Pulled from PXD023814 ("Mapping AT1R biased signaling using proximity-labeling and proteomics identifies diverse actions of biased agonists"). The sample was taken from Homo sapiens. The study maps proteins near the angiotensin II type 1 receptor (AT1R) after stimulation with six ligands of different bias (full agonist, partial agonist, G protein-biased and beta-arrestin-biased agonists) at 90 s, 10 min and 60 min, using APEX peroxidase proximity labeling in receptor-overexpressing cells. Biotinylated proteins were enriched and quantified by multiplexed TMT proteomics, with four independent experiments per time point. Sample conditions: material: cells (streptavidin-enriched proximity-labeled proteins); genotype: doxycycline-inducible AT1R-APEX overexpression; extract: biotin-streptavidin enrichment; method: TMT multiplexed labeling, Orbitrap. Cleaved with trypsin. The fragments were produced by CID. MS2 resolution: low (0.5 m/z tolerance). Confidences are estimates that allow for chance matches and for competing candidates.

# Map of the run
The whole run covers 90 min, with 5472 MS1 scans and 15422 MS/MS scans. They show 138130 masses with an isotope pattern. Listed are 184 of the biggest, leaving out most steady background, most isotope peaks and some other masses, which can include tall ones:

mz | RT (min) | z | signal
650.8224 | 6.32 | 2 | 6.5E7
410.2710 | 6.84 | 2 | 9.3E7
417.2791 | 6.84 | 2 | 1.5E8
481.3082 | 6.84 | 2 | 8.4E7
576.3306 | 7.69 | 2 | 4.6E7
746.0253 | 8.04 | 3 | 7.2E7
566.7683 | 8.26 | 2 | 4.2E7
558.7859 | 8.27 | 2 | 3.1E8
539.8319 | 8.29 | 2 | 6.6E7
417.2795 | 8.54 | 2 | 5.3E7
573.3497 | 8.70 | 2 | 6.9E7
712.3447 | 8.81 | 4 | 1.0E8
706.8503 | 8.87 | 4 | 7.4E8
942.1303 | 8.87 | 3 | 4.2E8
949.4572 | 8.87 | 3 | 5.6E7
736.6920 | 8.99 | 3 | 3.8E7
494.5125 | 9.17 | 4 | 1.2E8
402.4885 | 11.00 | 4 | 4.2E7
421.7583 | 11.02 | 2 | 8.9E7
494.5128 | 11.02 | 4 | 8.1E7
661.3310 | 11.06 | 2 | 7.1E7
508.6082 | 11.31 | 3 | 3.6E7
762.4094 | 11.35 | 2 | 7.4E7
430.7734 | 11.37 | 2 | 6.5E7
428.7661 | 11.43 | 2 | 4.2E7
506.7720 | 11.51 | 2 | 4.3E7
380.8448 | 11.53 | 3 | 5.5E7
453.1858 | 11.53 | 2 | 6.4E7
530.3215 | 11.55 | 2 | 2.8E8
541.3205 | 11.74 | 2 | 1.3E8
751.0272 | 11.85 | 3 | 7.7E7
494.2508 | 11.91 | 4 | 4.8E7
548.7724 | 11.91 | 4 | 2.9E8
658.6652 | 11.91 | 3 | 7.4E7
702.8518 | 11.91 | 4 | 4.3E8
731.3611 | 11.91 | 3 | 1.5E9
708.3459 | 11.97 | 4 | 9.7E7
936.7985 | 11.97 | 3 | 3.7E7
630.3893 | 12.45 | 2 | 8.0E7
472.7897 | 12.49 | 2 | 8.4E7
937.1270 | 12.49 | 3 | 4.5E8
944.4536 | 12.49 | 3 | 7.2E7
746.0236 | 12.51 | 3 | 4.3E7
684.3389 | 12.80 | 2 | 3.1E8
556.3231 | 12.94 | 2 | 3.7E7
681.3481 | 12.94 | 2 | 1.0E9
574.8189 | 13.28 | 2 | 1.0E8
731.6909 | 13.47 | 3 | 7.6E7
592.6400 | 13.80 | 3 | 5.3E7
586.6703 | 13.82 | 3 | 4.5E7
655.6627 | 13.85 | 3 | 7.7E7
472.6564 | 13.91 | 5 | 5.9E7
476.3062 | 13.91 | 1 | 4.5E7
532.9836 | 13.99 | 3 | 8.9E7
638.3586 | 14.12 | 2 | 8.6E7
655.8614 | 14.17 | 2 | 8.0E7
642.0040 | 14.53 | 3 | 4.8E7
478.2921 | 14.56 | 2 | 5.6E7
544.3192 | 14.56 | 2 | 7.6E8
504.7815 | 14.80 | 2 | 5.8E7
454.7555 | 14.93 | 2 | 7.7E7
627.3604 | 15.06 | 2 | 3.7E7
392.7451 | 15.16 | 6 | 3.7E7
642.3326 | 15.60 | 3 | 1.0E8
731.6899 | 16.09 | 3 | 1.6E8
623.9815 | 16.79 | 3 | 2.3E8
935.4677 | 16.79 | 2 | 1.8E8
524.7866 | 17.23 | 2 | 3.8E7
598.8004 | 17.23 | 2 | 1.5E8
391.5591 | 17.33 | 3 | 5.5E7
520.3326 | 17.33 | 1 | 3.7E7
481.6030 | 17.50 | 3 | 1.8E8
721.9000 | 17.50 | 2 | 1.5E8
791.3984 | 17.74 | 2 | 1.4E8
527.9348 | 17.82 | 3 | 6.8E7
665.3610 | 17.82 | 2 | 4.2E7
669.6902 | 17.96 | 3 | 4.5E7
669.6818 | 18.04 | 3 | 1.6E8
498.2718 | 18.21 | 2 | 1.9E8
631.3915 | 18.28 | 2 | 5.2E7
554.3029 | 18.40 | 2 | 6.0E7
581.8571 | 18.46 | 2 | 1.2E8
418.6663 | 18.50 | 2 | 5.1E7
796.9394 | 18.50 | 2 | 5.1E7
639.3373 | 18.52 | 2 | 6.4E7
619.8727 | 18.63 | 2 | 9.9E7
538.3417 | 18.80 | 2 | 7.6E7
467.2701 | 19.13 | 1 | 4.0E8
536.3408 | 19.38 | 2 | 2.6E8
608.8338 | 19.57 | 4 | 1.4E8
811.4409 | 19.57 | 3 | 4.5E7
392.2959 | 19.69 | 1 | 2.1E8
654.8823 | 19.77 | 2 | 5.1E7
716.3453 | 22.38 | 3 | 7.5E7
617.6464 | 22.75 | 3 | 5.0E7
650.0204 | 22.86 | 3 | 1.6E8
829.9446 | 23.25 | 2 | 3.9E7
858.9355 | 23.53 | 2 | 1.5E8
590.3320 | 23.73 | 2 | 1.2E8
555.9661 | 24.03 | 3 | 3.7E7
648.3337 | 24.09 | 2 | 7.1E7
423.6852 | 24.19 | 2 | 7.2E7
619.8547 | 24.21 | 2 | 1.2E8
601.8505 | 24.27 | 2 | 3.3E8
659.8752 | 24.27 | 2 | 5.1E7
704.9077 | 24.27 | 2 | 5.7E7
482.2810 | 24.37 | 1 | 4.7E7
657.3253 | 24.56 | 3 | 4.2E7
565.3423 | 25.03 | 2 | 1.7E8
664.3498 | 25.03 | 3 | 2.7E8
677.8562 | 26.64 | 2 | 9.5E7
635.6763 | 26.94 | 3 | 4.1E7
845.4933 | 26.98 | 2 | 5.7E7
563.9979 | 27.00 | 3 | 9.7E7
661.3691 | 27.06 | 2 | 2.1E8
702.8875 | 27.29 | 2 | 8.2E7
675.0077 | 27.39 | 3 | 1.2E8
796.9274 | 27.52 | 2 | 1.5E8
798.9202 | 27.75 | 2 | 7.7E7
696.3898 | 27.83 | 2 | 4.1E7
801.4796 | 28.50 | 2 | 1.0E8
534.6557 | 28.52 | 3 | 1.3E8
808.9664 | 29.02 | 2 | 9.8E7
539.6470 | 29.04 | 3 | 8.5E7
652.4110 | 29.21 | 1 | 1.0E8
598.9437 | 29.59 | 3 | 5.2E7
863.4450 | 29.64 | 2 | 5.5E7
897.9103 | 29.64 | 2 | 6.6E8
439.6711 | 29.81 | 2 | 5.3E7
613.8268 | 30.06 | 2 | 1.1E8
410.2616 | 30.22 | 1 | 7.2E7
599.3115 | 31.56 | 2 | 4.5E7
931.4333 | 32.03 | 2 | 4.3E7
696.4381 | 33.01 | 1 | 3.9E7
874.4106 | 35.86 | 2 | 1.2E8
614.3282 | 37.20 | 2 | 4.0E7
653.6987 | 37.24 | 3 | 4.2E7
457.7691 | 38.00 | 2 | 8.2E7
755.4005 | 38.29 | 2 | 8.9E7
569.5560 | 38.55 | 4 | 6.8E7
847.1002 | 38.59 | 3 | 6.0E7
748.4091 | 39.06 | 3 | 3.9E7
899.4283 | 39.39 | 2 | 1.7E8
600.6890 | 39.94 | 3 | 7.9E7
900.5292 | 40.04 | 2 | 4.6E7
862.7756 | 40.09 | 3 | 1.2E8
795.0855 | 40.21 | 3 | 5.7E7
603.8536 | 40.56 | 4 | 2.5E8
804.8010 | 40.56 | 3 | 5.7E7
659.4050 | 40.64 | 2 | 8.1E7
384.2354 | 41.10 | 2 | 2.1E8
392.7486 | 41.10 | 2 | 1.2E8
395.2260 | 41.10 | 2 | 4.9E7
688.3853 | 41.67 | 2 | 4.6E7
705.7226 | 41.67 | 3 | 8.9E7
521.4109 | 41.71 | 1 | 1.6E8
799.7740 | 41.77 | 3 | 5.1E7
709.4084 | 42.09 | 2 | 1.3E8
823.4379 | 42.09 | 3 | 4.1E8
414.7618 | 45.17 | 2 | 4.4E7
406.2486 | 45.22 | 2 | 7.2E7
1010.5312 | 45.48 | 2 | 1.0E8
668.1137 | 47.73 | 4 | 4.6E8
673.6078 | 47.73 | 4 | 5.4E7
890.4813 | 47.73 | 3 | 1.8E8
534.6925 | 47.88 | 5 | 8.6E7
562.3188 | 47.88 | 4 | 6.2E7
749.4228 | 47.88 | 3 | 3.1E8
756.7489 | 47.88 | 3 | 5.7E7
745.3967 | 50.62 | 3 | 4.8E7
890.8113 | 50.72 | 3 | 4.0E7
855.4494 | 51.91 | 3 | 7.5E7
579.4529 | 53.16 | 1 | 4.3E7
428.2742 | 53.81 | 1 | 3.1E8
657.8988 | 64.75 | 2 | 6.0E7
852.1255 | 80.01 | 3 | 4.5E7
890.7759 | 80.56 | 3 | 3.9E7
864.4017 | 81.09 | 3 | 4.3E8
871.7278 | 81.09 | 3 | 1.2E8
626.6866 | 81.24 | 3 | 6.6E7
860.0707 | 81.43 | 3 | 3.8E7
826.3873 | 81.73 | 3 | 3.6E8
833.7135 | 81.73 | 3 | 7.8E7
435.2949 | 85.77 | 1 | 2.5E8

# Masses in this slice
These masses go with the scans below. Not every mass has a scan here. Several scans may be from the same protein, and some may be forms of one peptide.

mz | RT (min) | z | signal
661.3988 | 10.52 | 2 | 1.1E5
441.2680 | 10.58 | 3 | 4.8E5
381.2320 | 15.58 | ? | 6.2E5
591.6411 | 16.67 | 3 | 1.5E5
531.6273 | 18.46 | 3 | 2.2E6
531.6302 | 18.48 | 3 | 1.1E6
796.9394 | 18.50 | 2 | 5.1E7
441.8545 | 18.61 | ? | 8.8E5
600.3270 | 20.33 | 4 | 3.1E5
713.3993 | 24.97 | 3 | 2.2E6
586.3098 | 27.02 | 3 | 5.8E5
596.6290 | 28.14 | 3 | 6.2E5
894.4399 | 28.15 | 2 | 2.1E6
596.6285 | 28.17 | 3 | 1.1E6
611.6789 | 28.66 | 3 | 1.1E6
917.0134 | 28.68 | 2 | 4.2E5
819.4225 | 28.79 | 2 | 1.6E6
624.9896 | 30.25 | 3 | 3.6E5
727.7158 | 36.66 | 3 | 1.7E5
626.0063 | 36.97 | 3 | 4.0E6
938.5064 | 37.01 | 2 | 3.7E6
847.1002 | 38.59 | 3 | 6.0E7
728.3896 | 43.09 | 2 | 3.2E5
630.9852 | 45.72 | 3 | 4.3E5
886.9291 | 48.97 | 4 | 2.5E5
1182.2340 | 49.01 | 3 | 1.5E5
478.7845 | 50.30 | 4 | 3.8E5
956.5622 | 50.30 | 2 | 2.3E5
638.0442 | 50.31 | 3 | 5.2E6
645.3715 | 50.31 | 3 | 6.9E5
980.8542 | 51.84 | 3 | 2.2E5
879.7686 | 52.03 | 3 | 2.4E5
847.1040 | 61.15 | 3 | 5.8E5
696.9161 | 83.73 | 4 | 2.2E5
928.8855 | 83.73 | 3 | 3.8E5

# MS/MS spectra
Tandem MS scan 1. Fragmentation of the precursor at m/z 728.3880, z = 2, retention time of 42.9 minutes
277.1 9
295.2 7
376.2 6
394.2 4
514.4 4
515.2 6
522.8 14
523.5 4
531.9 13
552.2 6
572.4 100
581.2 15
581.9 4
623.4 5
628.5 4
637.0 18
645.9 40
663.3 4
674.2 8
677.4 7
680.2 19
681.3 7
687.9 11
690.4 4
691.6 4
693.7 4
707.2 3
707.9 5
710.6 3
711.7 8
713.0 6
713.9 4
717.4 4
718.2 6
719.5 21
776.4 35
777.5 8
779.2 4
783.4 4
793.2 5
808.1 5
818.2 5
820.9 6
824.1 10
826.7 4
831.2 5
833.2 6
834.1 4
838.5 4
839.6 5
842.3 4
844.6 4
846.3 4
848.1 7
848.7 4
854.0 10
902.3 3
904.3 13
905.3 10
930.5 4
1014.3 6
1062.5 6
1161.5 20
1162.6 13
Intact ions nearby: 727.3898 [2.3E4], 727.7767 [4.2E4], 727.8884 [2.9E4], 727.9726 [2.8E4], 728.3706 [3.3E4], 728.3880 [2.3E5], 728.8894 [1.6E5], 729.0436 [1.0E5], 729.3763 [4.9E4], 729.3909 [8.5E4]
Fragment assignments:
295.2: y2 +EF
394.2: y3 +V
552.2: y5 +GT
680.2: y7 +GA
779.2: y8 +V
514.4: b3 +(tmt)-AVN
677.4: b4 +Y
776.4: b5 +V
833.2: b6 +G
904.3: b7 +A
1062.5: b9 +GT
1161.5: b10 +V
277.1: y2-18
719.5: p-18^2
681.3: y7+i
777.5: b5+i
834.1: b6+i
905.3: b7+i
1162.6: b10+i
Candidates:
1. (tmt)-AVNYVGAGTVEF (confidence 99%)

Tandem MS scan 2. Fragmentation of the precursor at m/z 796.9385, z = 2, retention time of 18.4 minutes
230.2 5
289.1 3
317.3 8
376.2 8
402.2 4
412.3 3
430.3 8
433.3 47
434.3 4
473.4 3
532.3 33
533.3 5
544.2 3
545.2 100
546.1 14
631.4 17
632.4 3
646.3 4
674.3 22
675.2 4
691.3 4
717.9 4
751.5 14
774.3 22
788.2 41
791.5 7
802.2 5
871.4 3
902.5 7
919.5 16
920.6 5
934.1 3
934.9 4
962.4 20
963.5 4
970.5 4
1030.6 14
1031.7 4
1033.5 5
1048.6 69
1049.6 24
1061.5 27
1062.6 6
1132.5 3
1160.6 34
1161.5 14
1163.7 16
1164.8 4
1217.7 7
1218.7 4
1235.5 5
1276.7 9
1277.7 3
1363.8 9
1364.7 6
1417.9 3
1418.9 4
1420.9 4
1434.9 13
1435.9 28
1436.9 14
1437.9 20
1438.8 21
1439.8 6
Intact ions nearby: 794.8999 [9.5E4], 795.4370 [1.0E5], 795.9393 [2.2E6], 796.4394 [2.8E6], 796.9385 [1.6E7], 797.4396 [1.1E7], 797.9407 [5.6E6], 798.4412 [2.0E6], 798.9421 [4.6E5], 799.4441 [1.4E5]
Fragment assignments:
376.2: y1 +K(tmt)
433.3: y2 +G
532.3: y3 +V
631.4: y4 +V
791.5: y5 +C(cam)
919.5: y6 +Q
1048.6: y7 +E
1163.7: y8 +D
1276.7: y9 +L
317.3: b1 +(tmt)-S
430.3: b2 +L
545.2: b3 +D
674.3: b4 +E
962.4: b6 +QC(cam)
1061.5: b7 +V
1160.6: b8 +V
1217.7: b9 +G
902.5: y6-17
1030.6: y7-18
412.3: b2-18
289.1: a1
402.2: a2
646.3: a4
1033.5: a7
788.2: p-18^2
434.3: y2+i
533.3: y3+i
546.1: b3+i
632.4: y4+i
675.2: b4+i
920.6: y6+i
963.5: b6+i
1031.7: y7-18+i
1049.6: y7+i
1062.6: b7+i
1161.5: b8+i
1164.8: y8+i
1218.7: b9+i
1277.7: y9+i
Candidates:
1. (tmt)-SLDEQC(cam)VVGK(tmt) (confidence 99%)

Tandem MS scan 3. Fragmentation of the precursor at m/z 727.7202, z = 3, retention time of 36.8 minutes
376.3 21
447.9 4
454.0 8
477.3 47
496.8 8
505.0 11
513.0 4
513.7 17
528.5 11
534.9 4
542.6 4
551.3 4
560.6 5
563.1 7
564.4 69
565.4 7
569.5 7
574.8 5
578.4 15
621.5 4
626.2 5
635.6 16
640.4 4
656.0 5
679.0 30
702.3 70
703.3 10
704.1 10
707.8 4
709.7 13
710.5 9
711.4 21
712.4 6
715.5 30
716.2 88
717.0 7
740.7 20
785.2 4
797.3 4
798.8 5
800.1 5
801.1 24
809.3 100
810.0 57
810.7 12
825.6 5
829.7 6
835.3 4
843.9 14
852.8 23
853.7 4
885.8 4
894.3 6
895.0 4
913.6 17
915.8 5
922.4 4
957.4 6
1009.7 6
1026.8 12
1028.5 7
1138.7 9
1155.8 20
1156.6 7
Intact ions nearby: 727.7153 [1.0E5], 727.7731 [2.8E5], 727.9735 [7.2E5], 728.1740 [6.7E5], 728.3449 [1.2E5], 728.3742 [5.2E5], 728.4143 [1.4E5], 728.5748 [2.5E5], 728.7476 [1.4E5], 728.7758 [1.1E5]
Fragment assignments:
376.3: y1 +K(tmt)
477.3: y2 +T
564.4: y3 +S
711.4: y4 +F
825.6: y5 +N
740.7: y11^2
702.3: b4
913.6: b6 +PN
635.6: b9^2 +LEN
679.0: b10^2 +S
809.3: b12^2 +NF
843.9: b13-18^2
505.0: b7-18^2 or y7-18^2
513.7: y7^2 or b7^2
578.4: y8^2 or b8^2
1026.8: y7 or b7
1138.7: y8-17 or b8-17
1155.8: y8 or b8
565.4: y3+i
703.3: b4+i
712.4: y4+i
Candidates:
1. (tmt)-TEEIPNLENSNFSTK(tmt) (confidence 99%)

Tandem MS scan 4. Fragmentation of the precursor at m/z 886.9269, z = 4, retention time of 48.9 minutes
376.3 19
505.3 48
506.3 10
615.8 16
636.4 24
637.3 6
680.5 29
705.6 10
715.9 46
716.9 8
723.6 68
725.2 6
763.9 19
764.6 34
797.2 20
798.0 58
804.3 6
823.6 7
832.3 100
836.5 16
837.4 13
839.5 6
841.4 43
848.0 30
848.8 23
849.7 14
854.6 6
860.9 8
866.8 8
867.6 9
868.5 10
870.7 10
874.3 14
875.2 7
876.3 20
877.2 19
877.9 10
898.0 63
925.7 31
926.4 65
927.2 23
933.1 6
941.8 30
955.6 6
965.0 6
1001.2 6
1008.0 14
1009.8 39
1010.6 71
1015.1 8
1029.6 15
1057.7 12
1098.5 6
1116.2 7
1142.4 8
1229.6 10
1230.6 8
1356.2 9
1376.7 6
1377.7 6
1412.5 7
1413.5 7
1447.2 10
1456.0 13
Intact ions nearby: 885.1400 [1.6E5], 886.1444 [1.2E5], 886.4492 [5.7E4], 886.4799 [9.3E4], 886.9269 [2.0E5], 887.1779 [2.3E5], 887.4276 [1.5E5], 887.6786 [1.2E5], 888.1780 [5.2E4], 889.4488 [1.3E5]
Fragment assignments:
376.3: y1 +K(tmt)
505.3: y2 +E
636.4: y3 +M
723.6: y4 +S
836.5: y5 +L
763.9: y11^2
848.0: y13^2 +PA
876.3: y14^2 +G
933.1: y15^2 +I
615.8: b9^2
680.5: b10^2 +E
715.9: b11^2 +A
841.4: b13^2 +YS
926.4: b15^2 +IG
1009.8: b17^2 +PA
867.6: y14-18^2
1098.5: b8-17
1001.2: b17-18^2
506.3: y2+i
637.3: y3+i
Candidates:
1. (tmt)-NSMHVDMADEAYSIGPAPSQQSYLSMEK(tmt) (confidence 99%)

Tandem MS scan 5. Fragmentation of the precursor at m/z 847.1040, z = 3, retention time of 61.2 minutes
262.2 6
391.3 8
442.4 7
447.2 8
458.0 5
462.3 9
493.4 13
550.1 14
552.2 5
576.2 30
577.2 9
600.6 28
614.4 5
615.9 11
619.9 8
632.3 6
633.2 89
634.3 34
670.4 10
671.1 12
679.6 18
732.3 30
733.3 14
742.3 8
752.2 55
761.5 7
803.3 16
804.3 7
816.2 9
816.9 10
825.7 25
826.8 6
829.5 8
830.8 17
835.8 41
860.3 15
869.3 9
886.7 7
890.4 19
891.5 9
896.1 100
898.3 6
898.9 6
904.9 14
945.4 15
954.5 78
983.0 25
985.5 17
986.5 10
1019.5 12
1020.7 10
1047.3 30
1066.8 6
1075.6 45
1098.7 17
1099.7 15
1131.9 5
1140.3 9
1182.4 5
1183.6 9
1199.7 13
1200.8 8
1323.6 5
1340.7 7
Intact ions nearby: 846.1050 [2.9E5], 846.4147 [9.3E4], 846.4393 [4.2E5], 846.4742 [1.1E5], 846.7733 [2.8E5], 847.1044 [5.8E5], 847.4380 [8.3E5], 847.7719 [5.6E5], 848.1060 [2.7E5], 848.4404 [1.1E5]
Fragment assignments:
447.2: y2 +AK(tmt)
816.2: y14^2
761.5: b5
1183.6: b9
1047.3: b18^2
614.4: y4-17
Candidates:
1. (tmt)-GM(ox)TLLM(ox)MGSADALPEEPSAK(tmt) (confidence 55%)
2. (tmt)-GMTLLM(ox)M(ox)GSADALPEEPSAK(tmt) (confidence 20%)
3. (tmt)-GM(ox)TLLMM(ox)GSADALPEEPSAK(tmt) (confidence 15%)
The doubt is over which residue is modified.

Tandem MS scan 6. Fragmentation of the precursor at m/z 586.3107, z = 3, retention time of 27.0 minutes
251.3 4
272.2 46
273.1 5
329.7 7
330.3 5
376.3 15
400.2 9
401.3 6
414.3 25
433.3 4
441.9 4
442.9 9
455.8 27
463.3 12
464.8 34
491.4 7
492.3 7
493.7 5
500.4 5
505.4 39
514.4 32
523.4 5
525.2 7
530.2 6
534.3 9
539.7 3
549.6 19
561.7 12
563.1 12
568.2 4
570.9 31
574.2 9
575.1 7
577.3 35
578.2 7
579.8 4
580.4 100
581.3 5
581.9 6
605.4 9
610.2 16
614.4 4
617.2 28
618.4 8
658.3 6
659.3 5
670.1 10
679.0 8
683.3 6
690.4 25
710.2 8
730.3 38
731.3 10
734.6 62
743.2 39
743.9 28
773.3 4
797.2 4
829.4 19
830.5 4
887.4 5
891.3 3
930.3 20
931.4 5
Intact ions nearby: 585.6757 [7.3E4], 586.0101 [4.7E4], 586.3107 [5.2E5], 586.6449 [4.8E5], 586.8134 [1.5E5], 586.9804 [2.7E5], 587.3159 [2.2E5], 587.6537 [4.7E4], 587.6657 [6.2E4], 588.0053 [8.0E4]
Fragment assignments:
272.2: y2 +PR
530.2: y4 +EE
617.2: y5 +S
730.3: y6 +L
829.4: y7 +V
930.3: y8 +T
534.3: y9^2 +H
577.3: b3 +(tmt)-MSE
690.4: b4 +I
414.3: b5^2 +H
464.8: b6^2 +T
514.4: b7^2 +V
570.9: b8^2 +L
614.4: b9^2 +S
679.0: b10^2 +E
743.2: b11^2 +E
455.8: b6-18^2
505.4: b7-18^2
561.7: b8-18^2
605.4: b9-18^2
670.1: b10-18^2
734.6: b11-18^2
580.4: p-18^3
578.2: b3+i
618.4: y5+i
731.3: y6+i
830.5: y7+i
931.4: y8+i
Candidates:
1. (tmt)-MSEIHTVLSEEPR (confidence 99%)

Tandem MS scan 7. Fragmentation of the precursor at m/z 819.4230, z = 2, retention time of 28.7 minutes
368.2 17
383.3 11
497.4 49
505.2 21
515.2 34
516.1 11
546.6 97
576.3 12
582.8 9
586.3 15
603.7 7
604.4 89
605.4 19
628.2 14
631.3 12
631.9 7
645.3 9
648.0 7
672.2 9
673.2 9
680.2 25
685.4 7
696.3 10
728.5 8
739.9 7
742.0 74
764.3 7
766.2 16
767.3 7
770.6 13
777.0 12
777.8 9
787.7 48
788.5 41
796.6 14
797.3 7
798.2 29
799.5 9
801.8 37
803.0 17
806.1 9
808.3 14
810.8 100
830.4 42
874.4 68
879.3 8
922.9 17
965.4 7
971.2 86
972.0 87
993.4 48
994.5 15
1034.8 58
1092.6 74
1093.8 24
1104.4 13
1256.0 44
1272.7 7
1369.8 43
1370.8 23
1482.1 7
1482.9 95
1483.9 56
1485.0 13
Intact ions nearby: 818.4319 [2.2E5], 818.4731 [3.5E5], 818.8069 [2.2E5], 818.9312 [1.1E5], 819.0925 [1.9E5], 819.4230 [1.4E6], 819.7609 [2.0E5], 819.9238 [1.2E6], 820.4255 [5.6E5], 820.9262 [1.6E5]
Fragment assignments:
383.3: y3 +NLH
645.3: y5 +VY
808.3: y6 +Y
1034.8: y8 +PE
505.2: b3 +(tmt)-TSS
604.4: b4 +V
830.4: b6 +PE
993.4: b7 +Y
1092.6: b8 +V
1369.8: b10 +YN
1482.9: b11 +L
586.3: b4-18
576.3: a4
965.4: a7
810.8: p-18^2
605.4: b4+i
994.5: b7+i
1093.8: b8+i
1370.8: b10+i
1483.9: b11+i
Candidates:
1. (tmt)-TSSVPEYVYNLH (confidence 99%)

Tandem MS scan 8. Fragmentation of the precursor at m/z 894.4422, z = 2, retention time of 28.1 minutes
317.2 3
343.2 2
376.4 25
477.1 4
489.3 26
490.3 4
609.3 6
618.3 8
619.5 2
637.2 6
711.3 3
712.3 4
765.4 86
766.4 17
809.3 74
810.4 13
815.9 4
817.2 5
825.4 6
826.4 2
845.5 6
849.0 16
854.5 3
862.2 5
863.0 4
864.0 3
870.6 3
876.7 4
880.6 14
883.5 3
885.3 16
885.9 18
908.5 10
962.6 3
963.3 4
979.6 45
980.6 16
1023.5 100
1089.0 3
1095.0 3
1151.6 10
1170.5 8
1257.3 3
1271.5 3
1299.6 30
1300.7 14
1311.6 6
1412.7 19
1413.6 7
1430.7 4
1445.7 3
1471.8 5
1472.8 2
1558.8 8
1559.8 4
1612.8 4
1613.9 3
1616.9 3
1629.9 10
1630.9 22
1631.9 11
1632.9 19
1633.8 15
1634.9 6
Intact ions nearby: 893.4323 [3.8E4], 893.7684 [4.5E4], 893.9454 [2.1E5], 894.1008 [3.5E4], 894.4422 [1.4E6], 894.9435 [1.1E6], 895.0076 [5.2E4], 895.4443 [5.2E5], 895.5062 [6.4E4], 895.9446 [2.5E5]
Fragment assignments:
376.4: y1 +K(tmt)
489.3: y2 +I
618.3: y3 +E
765.4: y4 +F
880.6: y5 +D
979.6: y6 +V
1151.6: y8 +GD
1311.6: y9 +C(cam)
1471.8: y10 +C(cam)
317.2: b1 +(tmt)-S
477.1: b2 +C(cam)
637.2: b3 +C(cam)
809.3: b5 +GD
908.5: b6 +V
1023.5: b7 +D
1170.5: b8 +F
1299.6: b9 +E
1412.7: b10 +I
962.6: y6-17
609.3: a3
1271.5: a9
885.3: p-18^2
619.5: y3+i
766.4: y4+i
810.4: b5+i
980.6: y6+i
1300.7: b9+i
1413.6: b10+i
1472.8: y10+i
Candidates:
1. (tmt)-SC(cam)C(cam)GDVDFEIK(tmt) (confidence 99%)

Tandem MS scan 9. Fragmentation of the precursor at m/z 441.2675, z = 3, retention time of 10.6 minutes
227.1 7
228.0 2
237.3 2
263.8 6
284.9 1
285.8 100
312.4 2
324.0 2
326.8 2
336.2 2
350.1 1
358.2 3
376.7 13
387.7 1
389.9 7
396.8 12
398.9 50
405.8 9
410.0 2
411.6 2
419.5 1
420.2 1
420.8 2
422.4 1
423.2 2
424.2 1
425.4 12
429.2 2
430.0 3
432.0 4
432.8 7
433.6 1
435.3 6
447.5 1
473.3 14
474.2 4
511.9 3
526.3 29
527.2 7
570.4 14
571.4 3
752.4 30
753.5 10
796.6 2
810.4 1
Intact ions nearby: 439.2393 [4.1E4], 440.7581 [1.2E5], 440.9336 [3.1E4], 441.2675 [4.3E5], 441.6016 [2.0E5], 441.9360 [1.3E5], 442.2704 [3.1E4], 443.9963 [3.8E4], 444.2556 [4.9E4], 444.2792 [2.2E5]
Fragment assignments:
473.3: y2 +PK(tmt)
237.3: y2^2
570.4: y3 +P
285.8: y3^2
796.6: y5 +PE
398.9: y5^2
526.3: b3 +(tmt)-QPA
752.4: b5 +PE
376.7: b5^2
389.9: y5-18^2
425.4: b6^2 or y6-18^2
435.3: p-18^3
474.2: y2+i
527.2: b3+i
571.4: y3+i
753.5: b5+i
Candidates:
1. (tmt)-QPAPEPPK(tmt) (confidence 99%)

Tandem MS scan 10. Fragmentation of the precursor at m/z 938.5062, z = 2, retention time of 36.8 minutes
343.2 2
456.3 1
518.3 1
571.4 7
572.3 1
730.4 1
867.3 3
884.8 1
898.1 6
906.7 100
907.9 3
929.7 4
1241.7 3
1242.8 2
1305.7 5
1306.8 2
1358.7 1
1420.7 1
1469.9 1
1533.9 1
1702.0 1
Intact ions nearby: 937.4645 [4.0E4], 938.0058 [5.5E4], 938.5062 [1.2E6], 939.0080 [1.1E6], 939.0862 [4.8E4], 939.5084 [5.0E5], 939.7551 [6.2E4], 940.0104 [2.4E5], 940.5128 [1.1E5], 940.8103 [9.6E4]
Fragment assignments:
518.3: y4
730.4: y6 +VI
1305.7: y11
343.2: b1 +(tmt)-I
456.3: b2 +I
571.4: b3 +D
1358.7: b10
929.7: p-18^2
572.3: b3+i
1306.8: y11+i
Candidates:
1. (tmt)-IIDNM(ox)GQEVITLER (confidence 90%)

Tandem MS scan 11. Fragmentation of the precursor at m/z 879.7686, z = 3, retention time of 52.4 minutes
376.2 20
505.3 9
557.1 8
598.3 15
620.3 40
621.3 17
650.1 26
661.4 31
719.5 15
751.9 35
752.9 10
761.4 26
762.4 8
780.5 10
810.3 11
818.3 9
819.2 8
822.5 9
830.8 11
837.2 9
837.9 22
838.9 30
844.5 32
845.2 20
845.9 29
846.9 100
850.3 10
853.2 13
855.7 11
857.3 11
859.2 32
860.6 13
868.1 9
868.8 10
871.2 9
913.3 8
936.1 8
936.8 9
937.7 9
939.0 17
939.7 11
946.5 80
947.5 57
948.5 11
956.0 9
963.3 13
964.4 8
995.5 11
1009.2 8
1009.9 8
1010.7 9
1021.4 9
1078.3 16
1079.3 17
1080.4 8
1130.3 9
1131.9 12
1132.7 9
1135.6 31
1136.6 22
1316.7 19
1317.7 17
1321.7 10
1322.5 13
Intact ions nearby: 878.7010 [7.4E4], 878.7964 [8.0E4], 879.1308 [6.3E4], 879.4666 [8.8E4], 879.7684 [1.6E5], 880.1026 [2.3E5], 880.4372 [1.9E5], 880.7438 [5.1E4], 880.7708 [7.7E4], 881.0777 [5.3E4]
Fragment assignments:
376.2: y1 +K(tmt)
505.3: y2 +E
620.3: y3 +D
719.5: y4 +V
963.3: y6 +DE
1135.6: y8 +GD
1321.7: y9 +W
661.4: y9^2
846.9: y12^2 +PSW
939.0: y14^2 +GQ
598.3: b4
761.4: b5 +Y
818.3: b6 +G
946.5: b7 +Q
1316.7: b10 +PSW
751.9: b11^2 +W
780.5: b12^2 +G
1009.9: b16^2
621.3: y3+i
762.4: b5+i
947.5: b7+i
964.4: y6+i
1136.6: y8+i
1317.7: b10+i
Candidates:
1. (tmt)-GTPLYGQPSWWGDDEVDEK(tmt) (confidence 99%)

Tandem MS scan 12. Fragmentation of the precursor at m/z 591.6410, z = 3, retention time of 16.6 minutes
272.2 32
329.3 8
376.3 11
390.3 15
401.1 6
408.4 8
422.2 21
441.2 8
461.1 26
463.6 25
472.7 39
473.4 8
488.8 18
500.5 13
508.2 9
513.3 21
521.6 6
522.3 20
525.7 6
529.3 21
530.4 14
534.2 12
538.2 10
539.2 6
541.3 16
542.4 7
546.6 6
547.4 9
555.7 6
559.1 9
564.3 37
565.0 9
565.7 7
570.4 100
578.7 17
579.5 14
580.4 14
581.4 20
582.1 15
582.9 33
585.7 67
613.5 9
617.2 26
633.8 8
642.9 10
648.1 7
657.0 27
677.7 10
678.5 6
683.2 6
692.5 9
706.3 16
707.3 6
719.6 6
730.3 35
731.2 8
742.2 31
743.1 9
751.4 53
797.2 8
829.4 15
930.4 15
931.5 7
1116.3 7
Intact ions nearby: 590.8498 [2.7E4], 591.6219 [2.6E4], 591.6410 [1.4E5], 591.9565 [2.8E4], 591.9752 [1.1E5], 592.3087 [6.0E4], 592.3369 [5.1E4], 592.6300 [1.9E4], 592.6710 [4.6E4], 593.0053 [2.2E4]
Relative to scan 6, the neutral mass is about 15.99 Da heavier. Shared peaks include that scan's y2, y5, y6, y7, y8 and y9^2. Shifted by that mass, divided by the ion's charge: scan 6's b4 to 706.3, b5^2 to 422.2, b6^2 to 472.7, b7^2 to 522.3, b8^2 to 578.7.
Fragment assignments:
272.2: y2 +PR
401.1: y3 +E
617.2: y5 +SE
730.3: y6 +L
829.4: y7 +V
930.4: y8 +T
534.2: y9^2 +H
706.3: b4
422.2: b5^2 +H
472.7: b6^2 +T
522.3: b7^2 +V
578.7: b8^2 +L
751.4: b11^2 +SEE
513.3: b7-18^2
585.7: p-18^3
707.3: b4+i
731.2: y6+i
931.5: y8+i
Candidates:
1. (tmt)-M(ox)SEIHTVLSEEPR (confidence 99%)

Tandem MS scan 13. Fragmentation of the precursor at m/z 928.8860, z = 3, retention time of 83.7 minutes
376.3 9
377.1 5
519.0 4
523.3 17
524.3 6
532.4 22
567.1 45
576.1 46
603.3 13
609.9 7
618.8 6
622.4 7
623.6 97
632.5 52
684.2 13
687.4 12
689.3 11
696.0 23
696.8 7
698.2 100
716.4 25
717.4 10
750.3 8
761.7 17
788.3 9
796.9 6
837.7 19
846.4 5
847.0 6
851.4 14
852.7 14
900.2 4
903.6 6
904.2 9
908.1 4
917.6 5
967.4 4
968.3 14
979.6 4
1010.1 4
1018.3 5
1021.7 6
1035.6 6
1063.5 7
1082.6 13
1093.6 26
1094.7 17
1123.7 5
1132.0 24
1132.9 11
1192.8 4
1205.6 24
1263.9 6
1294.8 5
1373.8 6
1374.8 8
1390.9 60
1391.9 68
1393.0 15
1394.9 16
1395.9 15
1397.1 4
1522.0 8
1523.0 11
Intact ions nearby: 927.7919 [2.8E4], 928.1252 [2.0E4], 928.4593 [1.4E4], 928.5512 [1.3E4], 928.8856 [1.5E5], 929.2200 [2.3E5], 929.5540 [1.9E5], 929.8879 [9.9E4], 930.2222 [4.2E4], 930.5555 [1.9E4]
Fragment assignments:
376.3: y1 +K(tmt)
523.3: y2 +F
622.4: y3 +V
750.3: y4 +Q
851.4: y5 +T
979.6: y6 +Q
1093.6: y7 +N
1192.8: y8 +V
1390.9: y10 +PT
696.0: y10^2
1522.0: y11 +M
761.7: y11^2
603.3: b3 +(tmt)-FLI
716.4: b4 +I
1063.5: b7 +PLH
532.4: b7^2
576.1: b8^2 +S
1263.9: b9 +L
632.5: b9^2
1394.9: b10 +M
698.2: b10^2
796.9: b12^2 +PT
846.4: b13^2 +V
903.6: b14^2 +N
967.4: b15^2 +Q
1018.3: b16^2 +T
1132.0: b18^2 +QV
1205.6: b19^2 +F
1373.8: y10-17
852.7: y13-18^2
837.7: b13-18^2
1082.6: b17^2 or y17-18^2
524.3: y2+i
717.4: b4+i
1094.7: y7+i
1395.9: b10+i
Candidates:
1. (tmt)-FLIIPLHSLMPTVNQTQVFK(tmt) (confidence 99%)

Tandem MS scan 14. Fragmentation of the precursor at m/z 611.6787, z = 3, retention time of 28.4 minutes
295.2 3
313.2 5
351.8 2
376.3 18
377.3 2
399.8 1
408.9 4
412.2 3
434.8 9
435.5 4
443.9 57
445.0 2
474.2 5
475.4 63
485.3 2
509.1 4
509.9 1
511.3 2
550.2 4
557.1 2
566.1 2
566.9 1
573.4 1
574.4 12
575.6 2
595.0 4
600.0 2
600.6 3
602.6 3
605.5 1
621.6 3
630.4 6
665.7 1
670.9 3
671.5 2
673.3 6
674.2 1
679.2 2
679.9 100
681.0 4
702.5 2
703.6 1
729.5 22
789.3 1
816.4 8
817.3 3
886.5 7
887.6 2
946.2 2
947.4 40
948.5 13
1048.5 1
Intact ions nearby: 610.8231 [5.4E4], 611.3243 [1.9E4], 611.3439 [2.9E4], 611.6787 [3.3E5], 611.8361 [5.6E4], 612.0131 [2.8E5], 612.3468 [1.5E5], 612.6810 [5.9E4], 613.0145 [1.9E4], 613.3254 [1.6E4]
Fragment assignments:
376.3: y1 +K(tmt)
475.4: y2 +V
574.4: y3 +V
886.5: y6 +PSQ
443.9: y6^2
816.4: b5
947.4: b6 +M
474.2: b6^2
630.4: b9^2 +PSQ
679.9: b10^2 +V
434.8: y6-18^2
670.9: b10-18^2
729.5: b11^2 or y11-18^2
377.3: y1+i
817.3: b5+i
887.6: y6+i
948.5: b6+i
Candidates:
1. (tmt)-QEESLMPSQVVK(tmt) (confidence 99%)

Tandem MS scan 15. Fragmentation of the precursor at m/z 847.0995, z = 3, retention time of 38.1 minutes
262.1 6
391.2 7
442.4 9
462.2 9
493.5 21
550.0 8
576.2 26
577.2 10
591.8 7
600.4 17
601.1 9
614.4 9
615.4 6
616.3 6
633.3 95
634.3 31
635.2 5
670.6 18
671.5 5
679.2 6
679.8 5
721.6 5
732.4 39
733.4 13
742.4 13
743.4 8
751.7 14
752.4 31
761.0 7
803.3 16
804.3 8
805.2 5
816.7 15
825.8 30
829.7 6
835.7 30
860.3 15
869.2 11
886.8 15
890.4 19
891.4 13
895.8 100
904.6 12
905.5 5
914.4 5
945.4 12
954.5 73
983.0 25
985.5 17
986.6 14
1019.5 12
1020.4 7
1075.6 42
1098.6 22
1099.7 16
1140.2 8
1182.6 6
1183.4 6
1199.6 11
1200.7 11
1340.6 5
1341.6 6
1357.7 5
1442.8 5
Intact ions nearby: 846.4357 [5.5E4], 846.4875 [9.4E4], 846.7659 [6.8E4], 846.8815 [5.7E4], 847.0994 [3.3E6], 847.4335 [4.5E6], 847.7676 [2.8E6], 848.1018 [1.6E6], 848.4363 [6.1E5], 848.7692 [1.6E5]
Fragment assignments:
679.2: y11^2
816.7: y14^2 +MGS
825.8: b14^2
614.4: y4-17
Candidates:
1. (tmt)-GM(ox)TLLM(ox)MGSADALPEEPSAK(tmt) (confidence 50%)
2. (tmt)-GM(ox)TLLMM(ox)GSADALPEEPSAK(tmt) (confidence 20%)
3. (tmt)-GMTLLM(ox)M(ox)GSADALPEEPSAK(tmt) (confidence 20%)
The doubt is over which residue is modified.

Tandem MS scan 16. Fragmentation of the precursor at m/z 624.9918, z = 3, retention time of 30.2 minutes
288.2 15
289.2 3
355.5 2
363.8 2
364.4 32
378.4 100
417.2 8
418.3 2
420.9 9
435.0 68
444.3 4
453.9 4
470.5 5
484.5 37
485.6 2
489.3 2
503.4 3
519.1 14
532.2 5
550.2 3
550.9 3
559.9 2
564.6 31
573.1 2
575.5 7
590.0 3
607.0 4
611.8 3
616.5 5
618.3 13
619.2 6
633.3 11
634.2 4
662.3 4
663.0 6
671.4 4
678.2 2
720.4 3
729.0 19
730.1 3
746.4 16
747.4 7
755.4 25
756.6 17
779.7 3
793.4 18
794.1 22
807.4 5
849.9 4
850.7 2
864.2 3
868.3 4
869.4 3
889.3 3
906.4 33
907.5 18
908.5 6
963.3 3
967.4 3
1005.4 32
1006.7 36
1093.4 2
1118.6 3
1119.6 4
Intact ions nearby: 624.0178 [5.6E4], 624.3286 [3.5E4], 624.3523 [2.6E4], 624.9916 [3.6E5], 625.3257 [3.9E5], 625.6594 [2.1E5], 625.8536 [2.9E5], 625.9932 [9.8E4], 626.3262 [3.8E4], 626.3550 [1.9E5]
Fragment assignments:
288.2: y2 +IR
417.2: y3 +E
532.2: y4 +D
633.3: y5 +T
746.4: y6 +L
906.4: y7 +C(cam)
1005.4: y8 +V
503.4: y8^2
1118.6: y9 +I
559.9: y9^2
489.3: b2 +(tmt)-MQ
618.3: b3 +E
755.4: b4 +H
378.4: b4^2
435.0: b5^2 +I
967.4: b6 +V
484.5: b6^2
564.6: b7^2 +C(cam)
671.4: b9^2 +LT
729.0: b10^2 +D
793.4: b11^2 +E
849.9: b12^2 +I
418.3: y3+i
619.2: b3+i
634.2: y5+i
747.4: y6+i
907.5: y7+i
Candidates:
1. (tmt)-MQEHIVC(cam)LTDEIR (confidence 99%)

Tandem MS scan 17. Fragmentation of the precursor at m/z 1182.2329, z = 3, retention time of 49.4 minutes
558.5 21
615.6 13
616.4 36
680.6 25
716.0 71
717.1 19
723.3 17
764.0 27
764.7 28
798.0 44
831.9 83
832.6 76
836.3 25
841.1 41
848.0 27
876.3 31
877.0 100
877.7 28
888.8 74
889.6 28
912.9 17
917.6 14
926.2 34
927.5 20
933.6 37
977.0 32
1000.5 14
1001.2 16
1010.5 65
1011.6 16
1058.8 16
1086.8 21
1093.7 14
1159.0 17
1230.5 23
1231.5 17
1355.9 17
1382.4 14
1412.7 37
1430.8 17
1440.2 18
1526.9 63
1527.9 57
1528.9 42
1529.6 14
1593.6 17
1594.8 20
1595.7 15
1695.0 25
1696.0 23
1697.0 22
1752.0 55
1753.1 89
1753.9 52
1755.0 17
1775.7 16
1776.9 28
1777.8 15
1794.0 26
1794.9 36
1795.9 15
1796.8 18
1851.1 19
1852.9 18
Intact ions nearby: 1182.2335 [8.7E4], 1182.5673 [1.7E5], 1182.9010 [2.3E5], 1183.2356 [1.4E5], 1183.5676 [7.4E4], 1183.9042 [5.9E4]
The same neutral mass as scan 4, at another charge and at about the same time. The peaks in common include scan 4's b10^2, b11^2, b13^2, b15^2, y4, y11^2, y13^2 and y14^2.
Fragment assignments:
723.3: y4
1086.8: y7 +SYL
1526.9: y11
764.0: y11^2
1695.0: y13 +PA
848.0: y13^2
1752.0: y14 +G
876.3: y14^2
558.5: b8^2
680.6: b10^2 +DE
1430.8: b11 +A
716.0: b11^2
1593.6: b12 +Y
841.1: b13^2 +S
1794.0: b14 +I
1851.1: b15 +G
926.2: b15^2
888.8: b14-18^2
1001.2: b17-18^2
1230.5: b21^2 or b9
1412.7: b11-18 or y10-17
1527.9: y11+i
1594.8: b12+i
1696.0: y13+i
Candidates:
1. (tmt)-NSMHVDMADEAYSIGPAPSQQSYLSMEK(tmt) (confidence 99%)

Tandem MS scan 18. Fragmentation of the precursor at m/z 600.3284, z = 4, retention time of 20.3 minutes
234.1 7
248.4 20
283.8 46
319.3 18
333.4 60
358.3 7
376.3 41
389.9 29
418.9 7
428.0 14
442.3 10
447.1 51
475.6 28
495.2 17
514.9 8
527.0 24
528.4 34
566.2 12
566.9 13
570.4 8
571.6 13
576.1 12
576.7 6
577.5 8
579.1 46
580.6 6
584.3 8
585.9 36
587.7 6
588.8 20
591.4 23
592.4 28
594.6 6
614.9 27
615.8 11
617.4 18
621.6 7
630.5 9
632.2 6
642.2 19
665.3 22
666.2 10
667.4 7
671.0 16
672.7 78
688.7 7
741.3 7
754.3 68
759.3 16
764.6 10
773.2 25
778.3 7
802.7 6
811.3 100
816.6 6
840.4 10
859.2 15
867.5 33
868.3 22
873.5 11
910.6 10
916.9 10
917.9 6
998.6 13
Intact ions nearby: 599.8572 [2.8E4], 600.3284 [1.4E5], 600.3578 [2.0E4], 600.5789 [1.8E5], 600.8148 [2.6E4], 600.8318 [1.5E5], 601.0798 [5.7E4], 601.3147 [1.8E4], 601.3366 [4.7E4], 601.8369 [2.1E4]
Fragment assignments:
376.3: y1 +K(tmt)
475.6: y2 +V
428.0: y5^2 +EHL
614.9: y9^2
672.7: y10^2 +D
754.3: y11^2 +Y
811.3: y12^2 +N
867.5: y13^2 +I
495.2: b2 +(tmt)-QH
248.4: b2^2
566.2: b3 +A
283.8: b3^2
333.4: b4^2 +V
389.9: b5^2 +I
447.1: b6^2 +N
528.4: b7^2 +Y
585.9: b8^2 +D
621.6: b9^2 +A
773.2: b12^2 +STD
642.2: b15^3 +EHL
579.1: y13^3 or y8^2
665.3: b10^2 or b4
Candidates:
1. (tmt)-QHAVINYDASTDEHLVK(tmt) (confidence 99%)

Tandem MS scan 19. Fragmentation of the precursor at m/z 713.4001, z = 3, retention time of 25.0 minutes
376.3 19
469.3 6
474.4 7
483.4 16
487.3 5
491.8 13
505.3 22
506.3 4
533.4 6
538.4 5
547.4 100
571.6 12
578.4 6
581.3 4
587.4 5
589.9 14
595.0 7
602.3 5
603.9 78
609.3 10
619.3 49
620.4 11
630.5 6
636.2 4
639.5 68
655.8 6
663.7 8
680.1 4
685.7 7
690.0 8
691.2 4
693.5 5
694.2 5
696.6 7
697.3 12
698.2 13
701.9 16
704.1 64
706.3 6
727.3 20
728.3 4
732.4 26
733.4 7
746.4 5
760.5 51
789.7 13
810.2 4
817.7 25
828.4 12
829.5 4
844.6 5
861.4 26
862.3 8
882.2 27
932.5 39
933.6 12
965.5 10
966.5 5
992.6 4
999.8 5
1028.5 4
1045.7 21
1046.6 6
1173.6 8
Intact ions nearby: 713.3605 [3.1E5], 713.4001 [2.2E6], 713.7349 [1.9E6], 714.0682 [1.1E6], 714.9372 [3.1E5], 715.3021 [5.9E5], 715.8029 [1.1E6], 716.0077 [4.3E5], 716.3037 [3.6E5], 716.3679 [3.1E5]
Fragment assignments:
376.3: y1 +K(tmt)
505.3: y2 +E
619.3: y3 +N
732.4: y4 +L
861.4: y5 +E
932.5: y6 +A
1045.7: y7 +L
1173.6: y8 +Q
587.4: y8^2
655.8: y9^2 +H
706.3: y10^2 +T
727.3: b5
828.4: b6 +T
965.5: b7 +H
483.4: b7^2
547.4: b8^2 +Q
603.9: b9^2 +L
639.5: b10^2 +A
704.1: b11^2 +E
760.5: b12^2 +L
817.7: b13^2 +N
882.2: b14^2 +E
487.3: y2-18
602.3: y3-17
697.3: y10-18^2
469.3: a3
506.3: y2+i
620.4: y3+i
728.3: b5+i
733.4: y4+i
829.5: b6+i
862.3: y5+i
933.6: y6+i
966.5: b7+i
1046.6: y7+i
Candidates:
1. (tmt)-PAVTETHQLAELNEK(tmt) (confidence 99%)

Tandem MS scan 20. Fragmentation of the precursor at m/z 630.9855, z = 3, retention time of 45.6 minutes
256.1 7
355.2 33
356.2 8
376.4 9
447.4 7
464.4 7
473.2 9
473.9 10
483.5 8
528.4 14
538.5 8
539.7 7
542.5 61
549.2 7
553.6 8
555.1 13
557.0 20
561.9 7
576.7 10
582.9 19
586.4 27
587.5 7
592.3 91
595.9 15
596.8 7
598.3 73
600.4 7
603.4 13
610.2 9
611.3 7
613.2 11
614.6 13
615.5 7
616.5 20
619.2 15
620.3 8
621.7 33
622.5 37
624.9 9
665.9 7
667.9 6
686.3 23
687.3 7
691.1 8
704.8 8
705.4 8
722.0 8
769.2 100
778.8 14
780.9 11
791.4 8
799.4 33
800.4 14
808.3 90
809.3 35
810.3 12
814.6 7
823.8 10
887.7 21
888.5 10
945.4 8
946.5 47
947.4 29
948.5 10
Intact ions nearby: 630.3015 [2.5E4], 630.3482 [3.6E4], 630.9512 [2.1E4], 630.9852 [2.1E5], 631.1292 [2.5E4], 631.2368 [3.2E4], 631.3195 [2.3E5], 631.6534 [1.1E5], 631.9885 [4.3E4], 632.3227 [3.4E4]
Fragment assignments: none
Candidates: not identified

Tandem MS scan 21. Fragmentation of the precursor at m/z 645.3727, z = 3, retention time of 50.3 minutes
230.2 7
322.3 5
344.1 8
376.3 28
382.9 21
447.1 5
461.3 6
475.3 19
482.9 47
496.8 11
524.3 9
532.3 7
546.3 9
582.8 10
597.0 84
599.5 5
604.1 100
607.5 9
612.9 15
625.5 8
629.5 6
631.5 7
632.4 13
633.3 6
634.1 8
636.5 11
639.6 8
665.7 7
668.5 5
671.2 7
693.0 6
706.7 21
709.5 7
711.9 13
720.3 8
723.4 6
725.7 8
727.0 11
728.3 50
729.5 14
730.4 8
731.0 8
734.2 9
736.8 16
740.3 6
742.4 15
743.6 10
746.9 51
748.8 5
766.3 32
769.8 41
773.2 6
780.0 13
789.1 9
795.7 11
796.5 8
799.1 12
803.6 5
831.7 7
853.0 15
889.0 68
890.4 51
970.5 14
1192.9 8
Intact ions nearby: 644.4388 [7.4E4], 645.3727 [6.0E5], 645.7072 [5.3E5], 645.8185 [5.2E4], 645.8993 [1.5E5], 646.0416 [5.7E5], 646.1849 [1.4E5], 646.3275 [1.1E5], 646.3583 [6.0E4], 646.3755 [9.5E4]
Fragment assignments:
376.3: y1 +K(tmt)
475.3: y2 +V
546.3: y3 +A
322.3: y4^2 +P
742.4: y5 +V
447.1: y6^2 +E(na)
482.9: y7^2 +A
604.1: y9^2 +IE
746.9: y12^2 +GLD
795.7: y13^2 +V
344.1: b1 +(tmt)-N
728.3: b5
970.5: b7 +IE
597.0: b9^2 +AE(na)
780.0: b13^2
625.5: y4-18
639.6: p-18^3
729.5: b5+i
Candidates:
1. (tmt)-NVGLDIEAEVPAVK(tmt) with a sodium ion in place of a proton (+21.982 Da); the site is not settled (confidence 90%)

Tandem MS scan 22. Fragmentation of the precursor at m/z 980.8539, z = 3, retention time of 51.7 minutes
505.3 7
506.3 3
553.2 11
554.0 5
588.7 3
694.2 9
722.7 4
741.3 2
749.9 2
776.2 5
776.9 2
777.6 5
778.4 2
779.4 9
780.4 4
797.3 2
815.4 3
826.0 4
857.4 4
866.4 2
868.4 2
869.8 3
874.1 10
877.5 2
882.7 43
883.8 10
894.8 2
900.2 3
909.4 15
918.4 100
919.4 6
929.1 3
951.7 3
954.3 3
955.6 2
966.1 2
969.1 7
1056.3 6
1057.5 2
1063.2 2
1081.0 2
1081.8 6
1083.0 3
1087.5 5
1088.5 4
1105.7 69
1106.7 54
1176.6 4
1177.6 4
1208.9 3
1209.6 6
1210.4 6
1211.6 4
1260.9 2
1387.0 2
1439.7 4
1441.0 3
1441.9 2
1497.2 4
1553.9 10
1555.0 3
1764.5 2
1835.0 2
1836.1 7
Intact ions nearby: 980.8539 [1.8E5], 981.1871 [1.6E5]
Fragment assignments:
505.3: y2 +EK(tmt)
877.5: y6
1105.7: y8 +PM
553.2: y8^2
1176.6: y9 +A
694.2: y11^2 +PL
722.7: y12^2 +G
1081.0: y19^2
779.4: b5
866.4: b6 +S
1439.7: b11
1553.9: b13 +GG
777.6: b13^2
826.0: b14^2 +P
882.7: b15^2 +L
1835.0: b16 +A
918.4: b16^2
909.4: b16-18^2 or b16-17^2
780.4: b5+i
1106.7: y8+i
1555.0: b13+i
Candidates:
1. (tmt)-YLSSVSSQETQGGPLAPMTGTIEK(tmt) picked at isotope +1 (confidence 90%)

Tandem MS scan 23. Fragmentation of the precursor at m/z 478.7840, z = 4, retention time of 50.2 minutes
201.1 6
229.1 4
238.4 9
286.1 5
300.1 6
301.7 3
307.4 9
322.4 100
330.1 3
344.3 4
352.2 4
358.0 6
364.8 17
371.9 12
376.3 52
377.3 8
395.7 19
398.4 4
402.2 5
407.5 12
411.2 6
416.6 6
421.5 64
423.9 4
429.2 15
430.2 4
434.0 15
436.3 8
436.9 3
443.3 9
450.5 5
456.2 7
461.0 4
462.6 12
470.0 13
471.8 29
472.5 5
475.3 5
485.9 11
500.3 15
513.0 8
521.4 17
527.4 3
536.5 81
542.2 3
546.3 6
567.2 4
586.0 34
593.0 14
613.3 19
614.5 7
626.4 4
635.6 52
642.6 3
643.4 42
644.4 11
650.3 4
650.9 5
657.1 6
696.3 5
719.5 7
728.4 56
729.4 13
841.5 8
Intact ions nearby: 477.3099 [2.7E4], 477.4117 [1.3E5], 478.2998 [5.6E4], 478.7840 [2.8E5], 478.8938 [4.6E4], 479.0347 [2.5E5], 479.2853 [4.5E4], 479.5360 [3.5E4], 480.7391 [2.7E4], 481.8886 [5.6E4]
Relative to scan 21, the neutral mass is about 21.99 Da lighter. The peaks in common include scan 21's b1, b5, y1, y2, y3 and y4^2. Shifted by that mass, divided by the ion's charge: scan 21's b9^2 to 586.0, y7^2 to 471.8, y9^2 to 593.0.
Fragment assignments:
376.3: y1 +K(tmt)
475.3: y2 +V
238.4: y2^2
546.3: y3 +A
643.4: y4 +P
322.4: y4^2
371.9: y5^2 +V
471.8: y7^2 +AE
536.5: y8^2 +E
593.0: y9^2 +I
344.3: b1 +(tmt)-N
443.3: b2 +V
500.3: b3 +G
613.3: b4 +L
307.4: b4^2
728.4: b5 +D
364.8: b5^2
841.5: b6 +I
485.9: b7^2 +E
521.4: b8^2 +A
586.0: b9^2 +E
635.6: b10^2 +V
719.5: b12^2 +PA
377.3: y1+i
614.5: b4+i
644.4: y4+i
729.4: b5+i
Candidates:
1. (tmt)-NVGLDIEAEVPAVK(tmt) (confidence 99%)

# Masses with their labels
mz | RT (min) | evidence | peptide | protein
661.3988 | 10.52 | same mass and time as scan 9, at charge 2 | (tmt)-QPAPEPPK(tmt) | SRRM2
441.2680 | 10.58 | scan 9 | (tmt)-QPAPEPPK(tmt) | SRRM2
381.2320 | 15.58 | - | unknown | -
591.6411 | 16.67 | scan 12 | (tmt)-M(ox)SEIHTVLSEEPR | ARHGAP5
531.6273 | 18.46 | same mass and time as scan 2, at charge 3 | (tmt)-SLDEQC(cam)VVGK(tmt) | PLSCR1
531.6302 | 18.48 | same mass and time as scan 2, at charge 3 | (tmt)-SLDEQC(cam)VVGK(tmt) | PLSCR1
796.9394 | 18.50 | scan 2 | (tmt)-SLDEQC(cam)VVGK(tmt) | PLSCR1
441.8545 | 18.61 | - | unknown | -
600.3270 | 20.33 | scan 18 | (tmt)-QHAVINYDASTDEHLVK(tmt) | CEP170
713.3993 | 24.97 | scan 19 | (tmt)-PAVTETHQLAELNEK(tmt) | SRRM2
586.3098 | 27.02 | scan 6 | (tmt)-MSEIHTVLSEEPR | ARHGAP5
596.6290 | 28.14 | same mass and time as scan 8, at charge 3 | (tmt)-SC(cam)C(cam)GDVDFEIK(tmt) | PLSCR1
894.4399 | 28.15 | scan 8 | (tmt)-SC(cam)C(cam)GDVDFEIK(tmt) | PLSCR1
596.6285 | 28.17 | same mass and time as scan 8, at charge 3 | (tmt)-SC(cam)C(cam)GDVDFEIK(tmt) | PLSCR1
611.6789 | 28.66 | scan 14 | (tmt)-QEESLMPSQVVK(tmt) | EHD1
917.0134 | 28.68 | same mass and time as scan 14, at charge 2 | (tmt)-QEESLMPSQVVK(tmt) | EHD1
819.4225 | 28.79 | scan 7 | (tmt)-TSSVPEYVYNLH | PKP2
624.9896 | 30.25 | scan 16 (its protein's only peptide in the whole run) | (tmt)-MQEHIVC(cam)LTDEIR | CEP97 (rests on one peptide)
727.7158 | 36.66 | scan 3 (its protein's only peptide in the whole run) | (tmt)-TEEIPNLENSNFSTK(tmt) | EDRF1 (rests on one peptide)
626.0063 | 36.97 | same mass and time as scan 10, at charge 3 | (tmt)-IIDNM(ox)GQEVITLER | PLSCR1
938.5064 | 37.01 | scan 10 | (tmt)-IIDNM(ox)GQEVITLER | PLSCR1
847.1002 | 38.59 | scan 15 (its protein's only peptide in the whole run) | (tmt)-GM(ox)TLLM(ox)MGSADALPEEPSAK(tmt) (site uncertain) | USP14 (rests on one peptide)
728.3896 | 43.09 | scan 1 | (tmt)-AVNYVGAGTVEF | MCCC1
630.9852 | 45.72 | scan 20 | unknown | -
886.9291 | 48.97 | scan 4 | (tmt)-NSMHVDMADEAYSIGPAPSQQSYLSMEK(tmt) | MCCC1
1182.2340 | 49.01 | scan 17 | (tmt)-NSMHVDMADEAYSIGPAPSQQSYLSMEK(tmt) | MCCC1
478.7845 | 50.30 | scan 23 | (tmt)-NVGLDIEAEVPAVK(tmt) | CCT8
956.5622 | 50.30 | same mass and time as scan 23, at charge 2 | (tmt)-NVGLDIEAEVPAVK(tmt) | CCT8
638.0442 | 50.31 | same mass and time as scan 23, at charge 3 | (tmt)-NVGLDIEAEVPAVK(tmt) | CCT8
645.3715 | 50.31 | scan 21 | (tmt)-NVGLDIEAEVPAVK(tmt) with a sodium ion in place of a proton (+21.982 Da) (unlocalised) | CCT8
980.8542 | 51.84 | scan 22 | (tmt)-YLSSVSSQETQGGPLAPMTGTIEK(tmt) picked at isotope +1 | MCCC1
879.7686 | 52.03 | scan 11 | (tmt)-GTPLYGQPSWWGDDEVDEK(tmt) | CEP170
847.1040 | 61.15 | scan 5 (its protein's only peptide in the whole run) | (tmt)-GM(ox)TLLM(ox)MGSADALPEEPSAK(tmt) (site uncertain) | USP14 (rests on one peptide)
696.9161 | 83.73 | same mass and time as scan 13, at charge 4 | (tmt)-FLIIPLHSLMPTVNQTQVFK(tmt) | DHX36
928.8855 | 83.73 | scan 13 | (tmt)-FLIIPLHSLMPTVNQTQVFK(tmt) | DHX36

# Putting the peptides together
- Scans 1, 4, 17 and 22: 3 peptides of Methylcrotonoyl-CoA carboxylase subunit alpha, mitochondrial (MCCC1, Q96RQ3). These scans cover residues 85-112, 312-323 and 636-659 of its 725 residues.
- Scans 2, 8 and 10: 3 peptides of Phospholipid scramblase 1 (PLSCR1, O15162). These scans cover residues 164-177 and 238-258 of its 318 residues.
- Scans 9 and 19: 2 peptides of Serine/arginine repetitive matrix protein 2 (SRRM2, Q9UQ35). These scans cover residues 116-130 and 162-169 of its 2752 residues.
- Scans 11 and 18: 2 peptides of Centrosomal protein of 170 kDa (CEP170, Q5SW79). These scans cover residues 42-58 and 173-191 of its 1584 residues.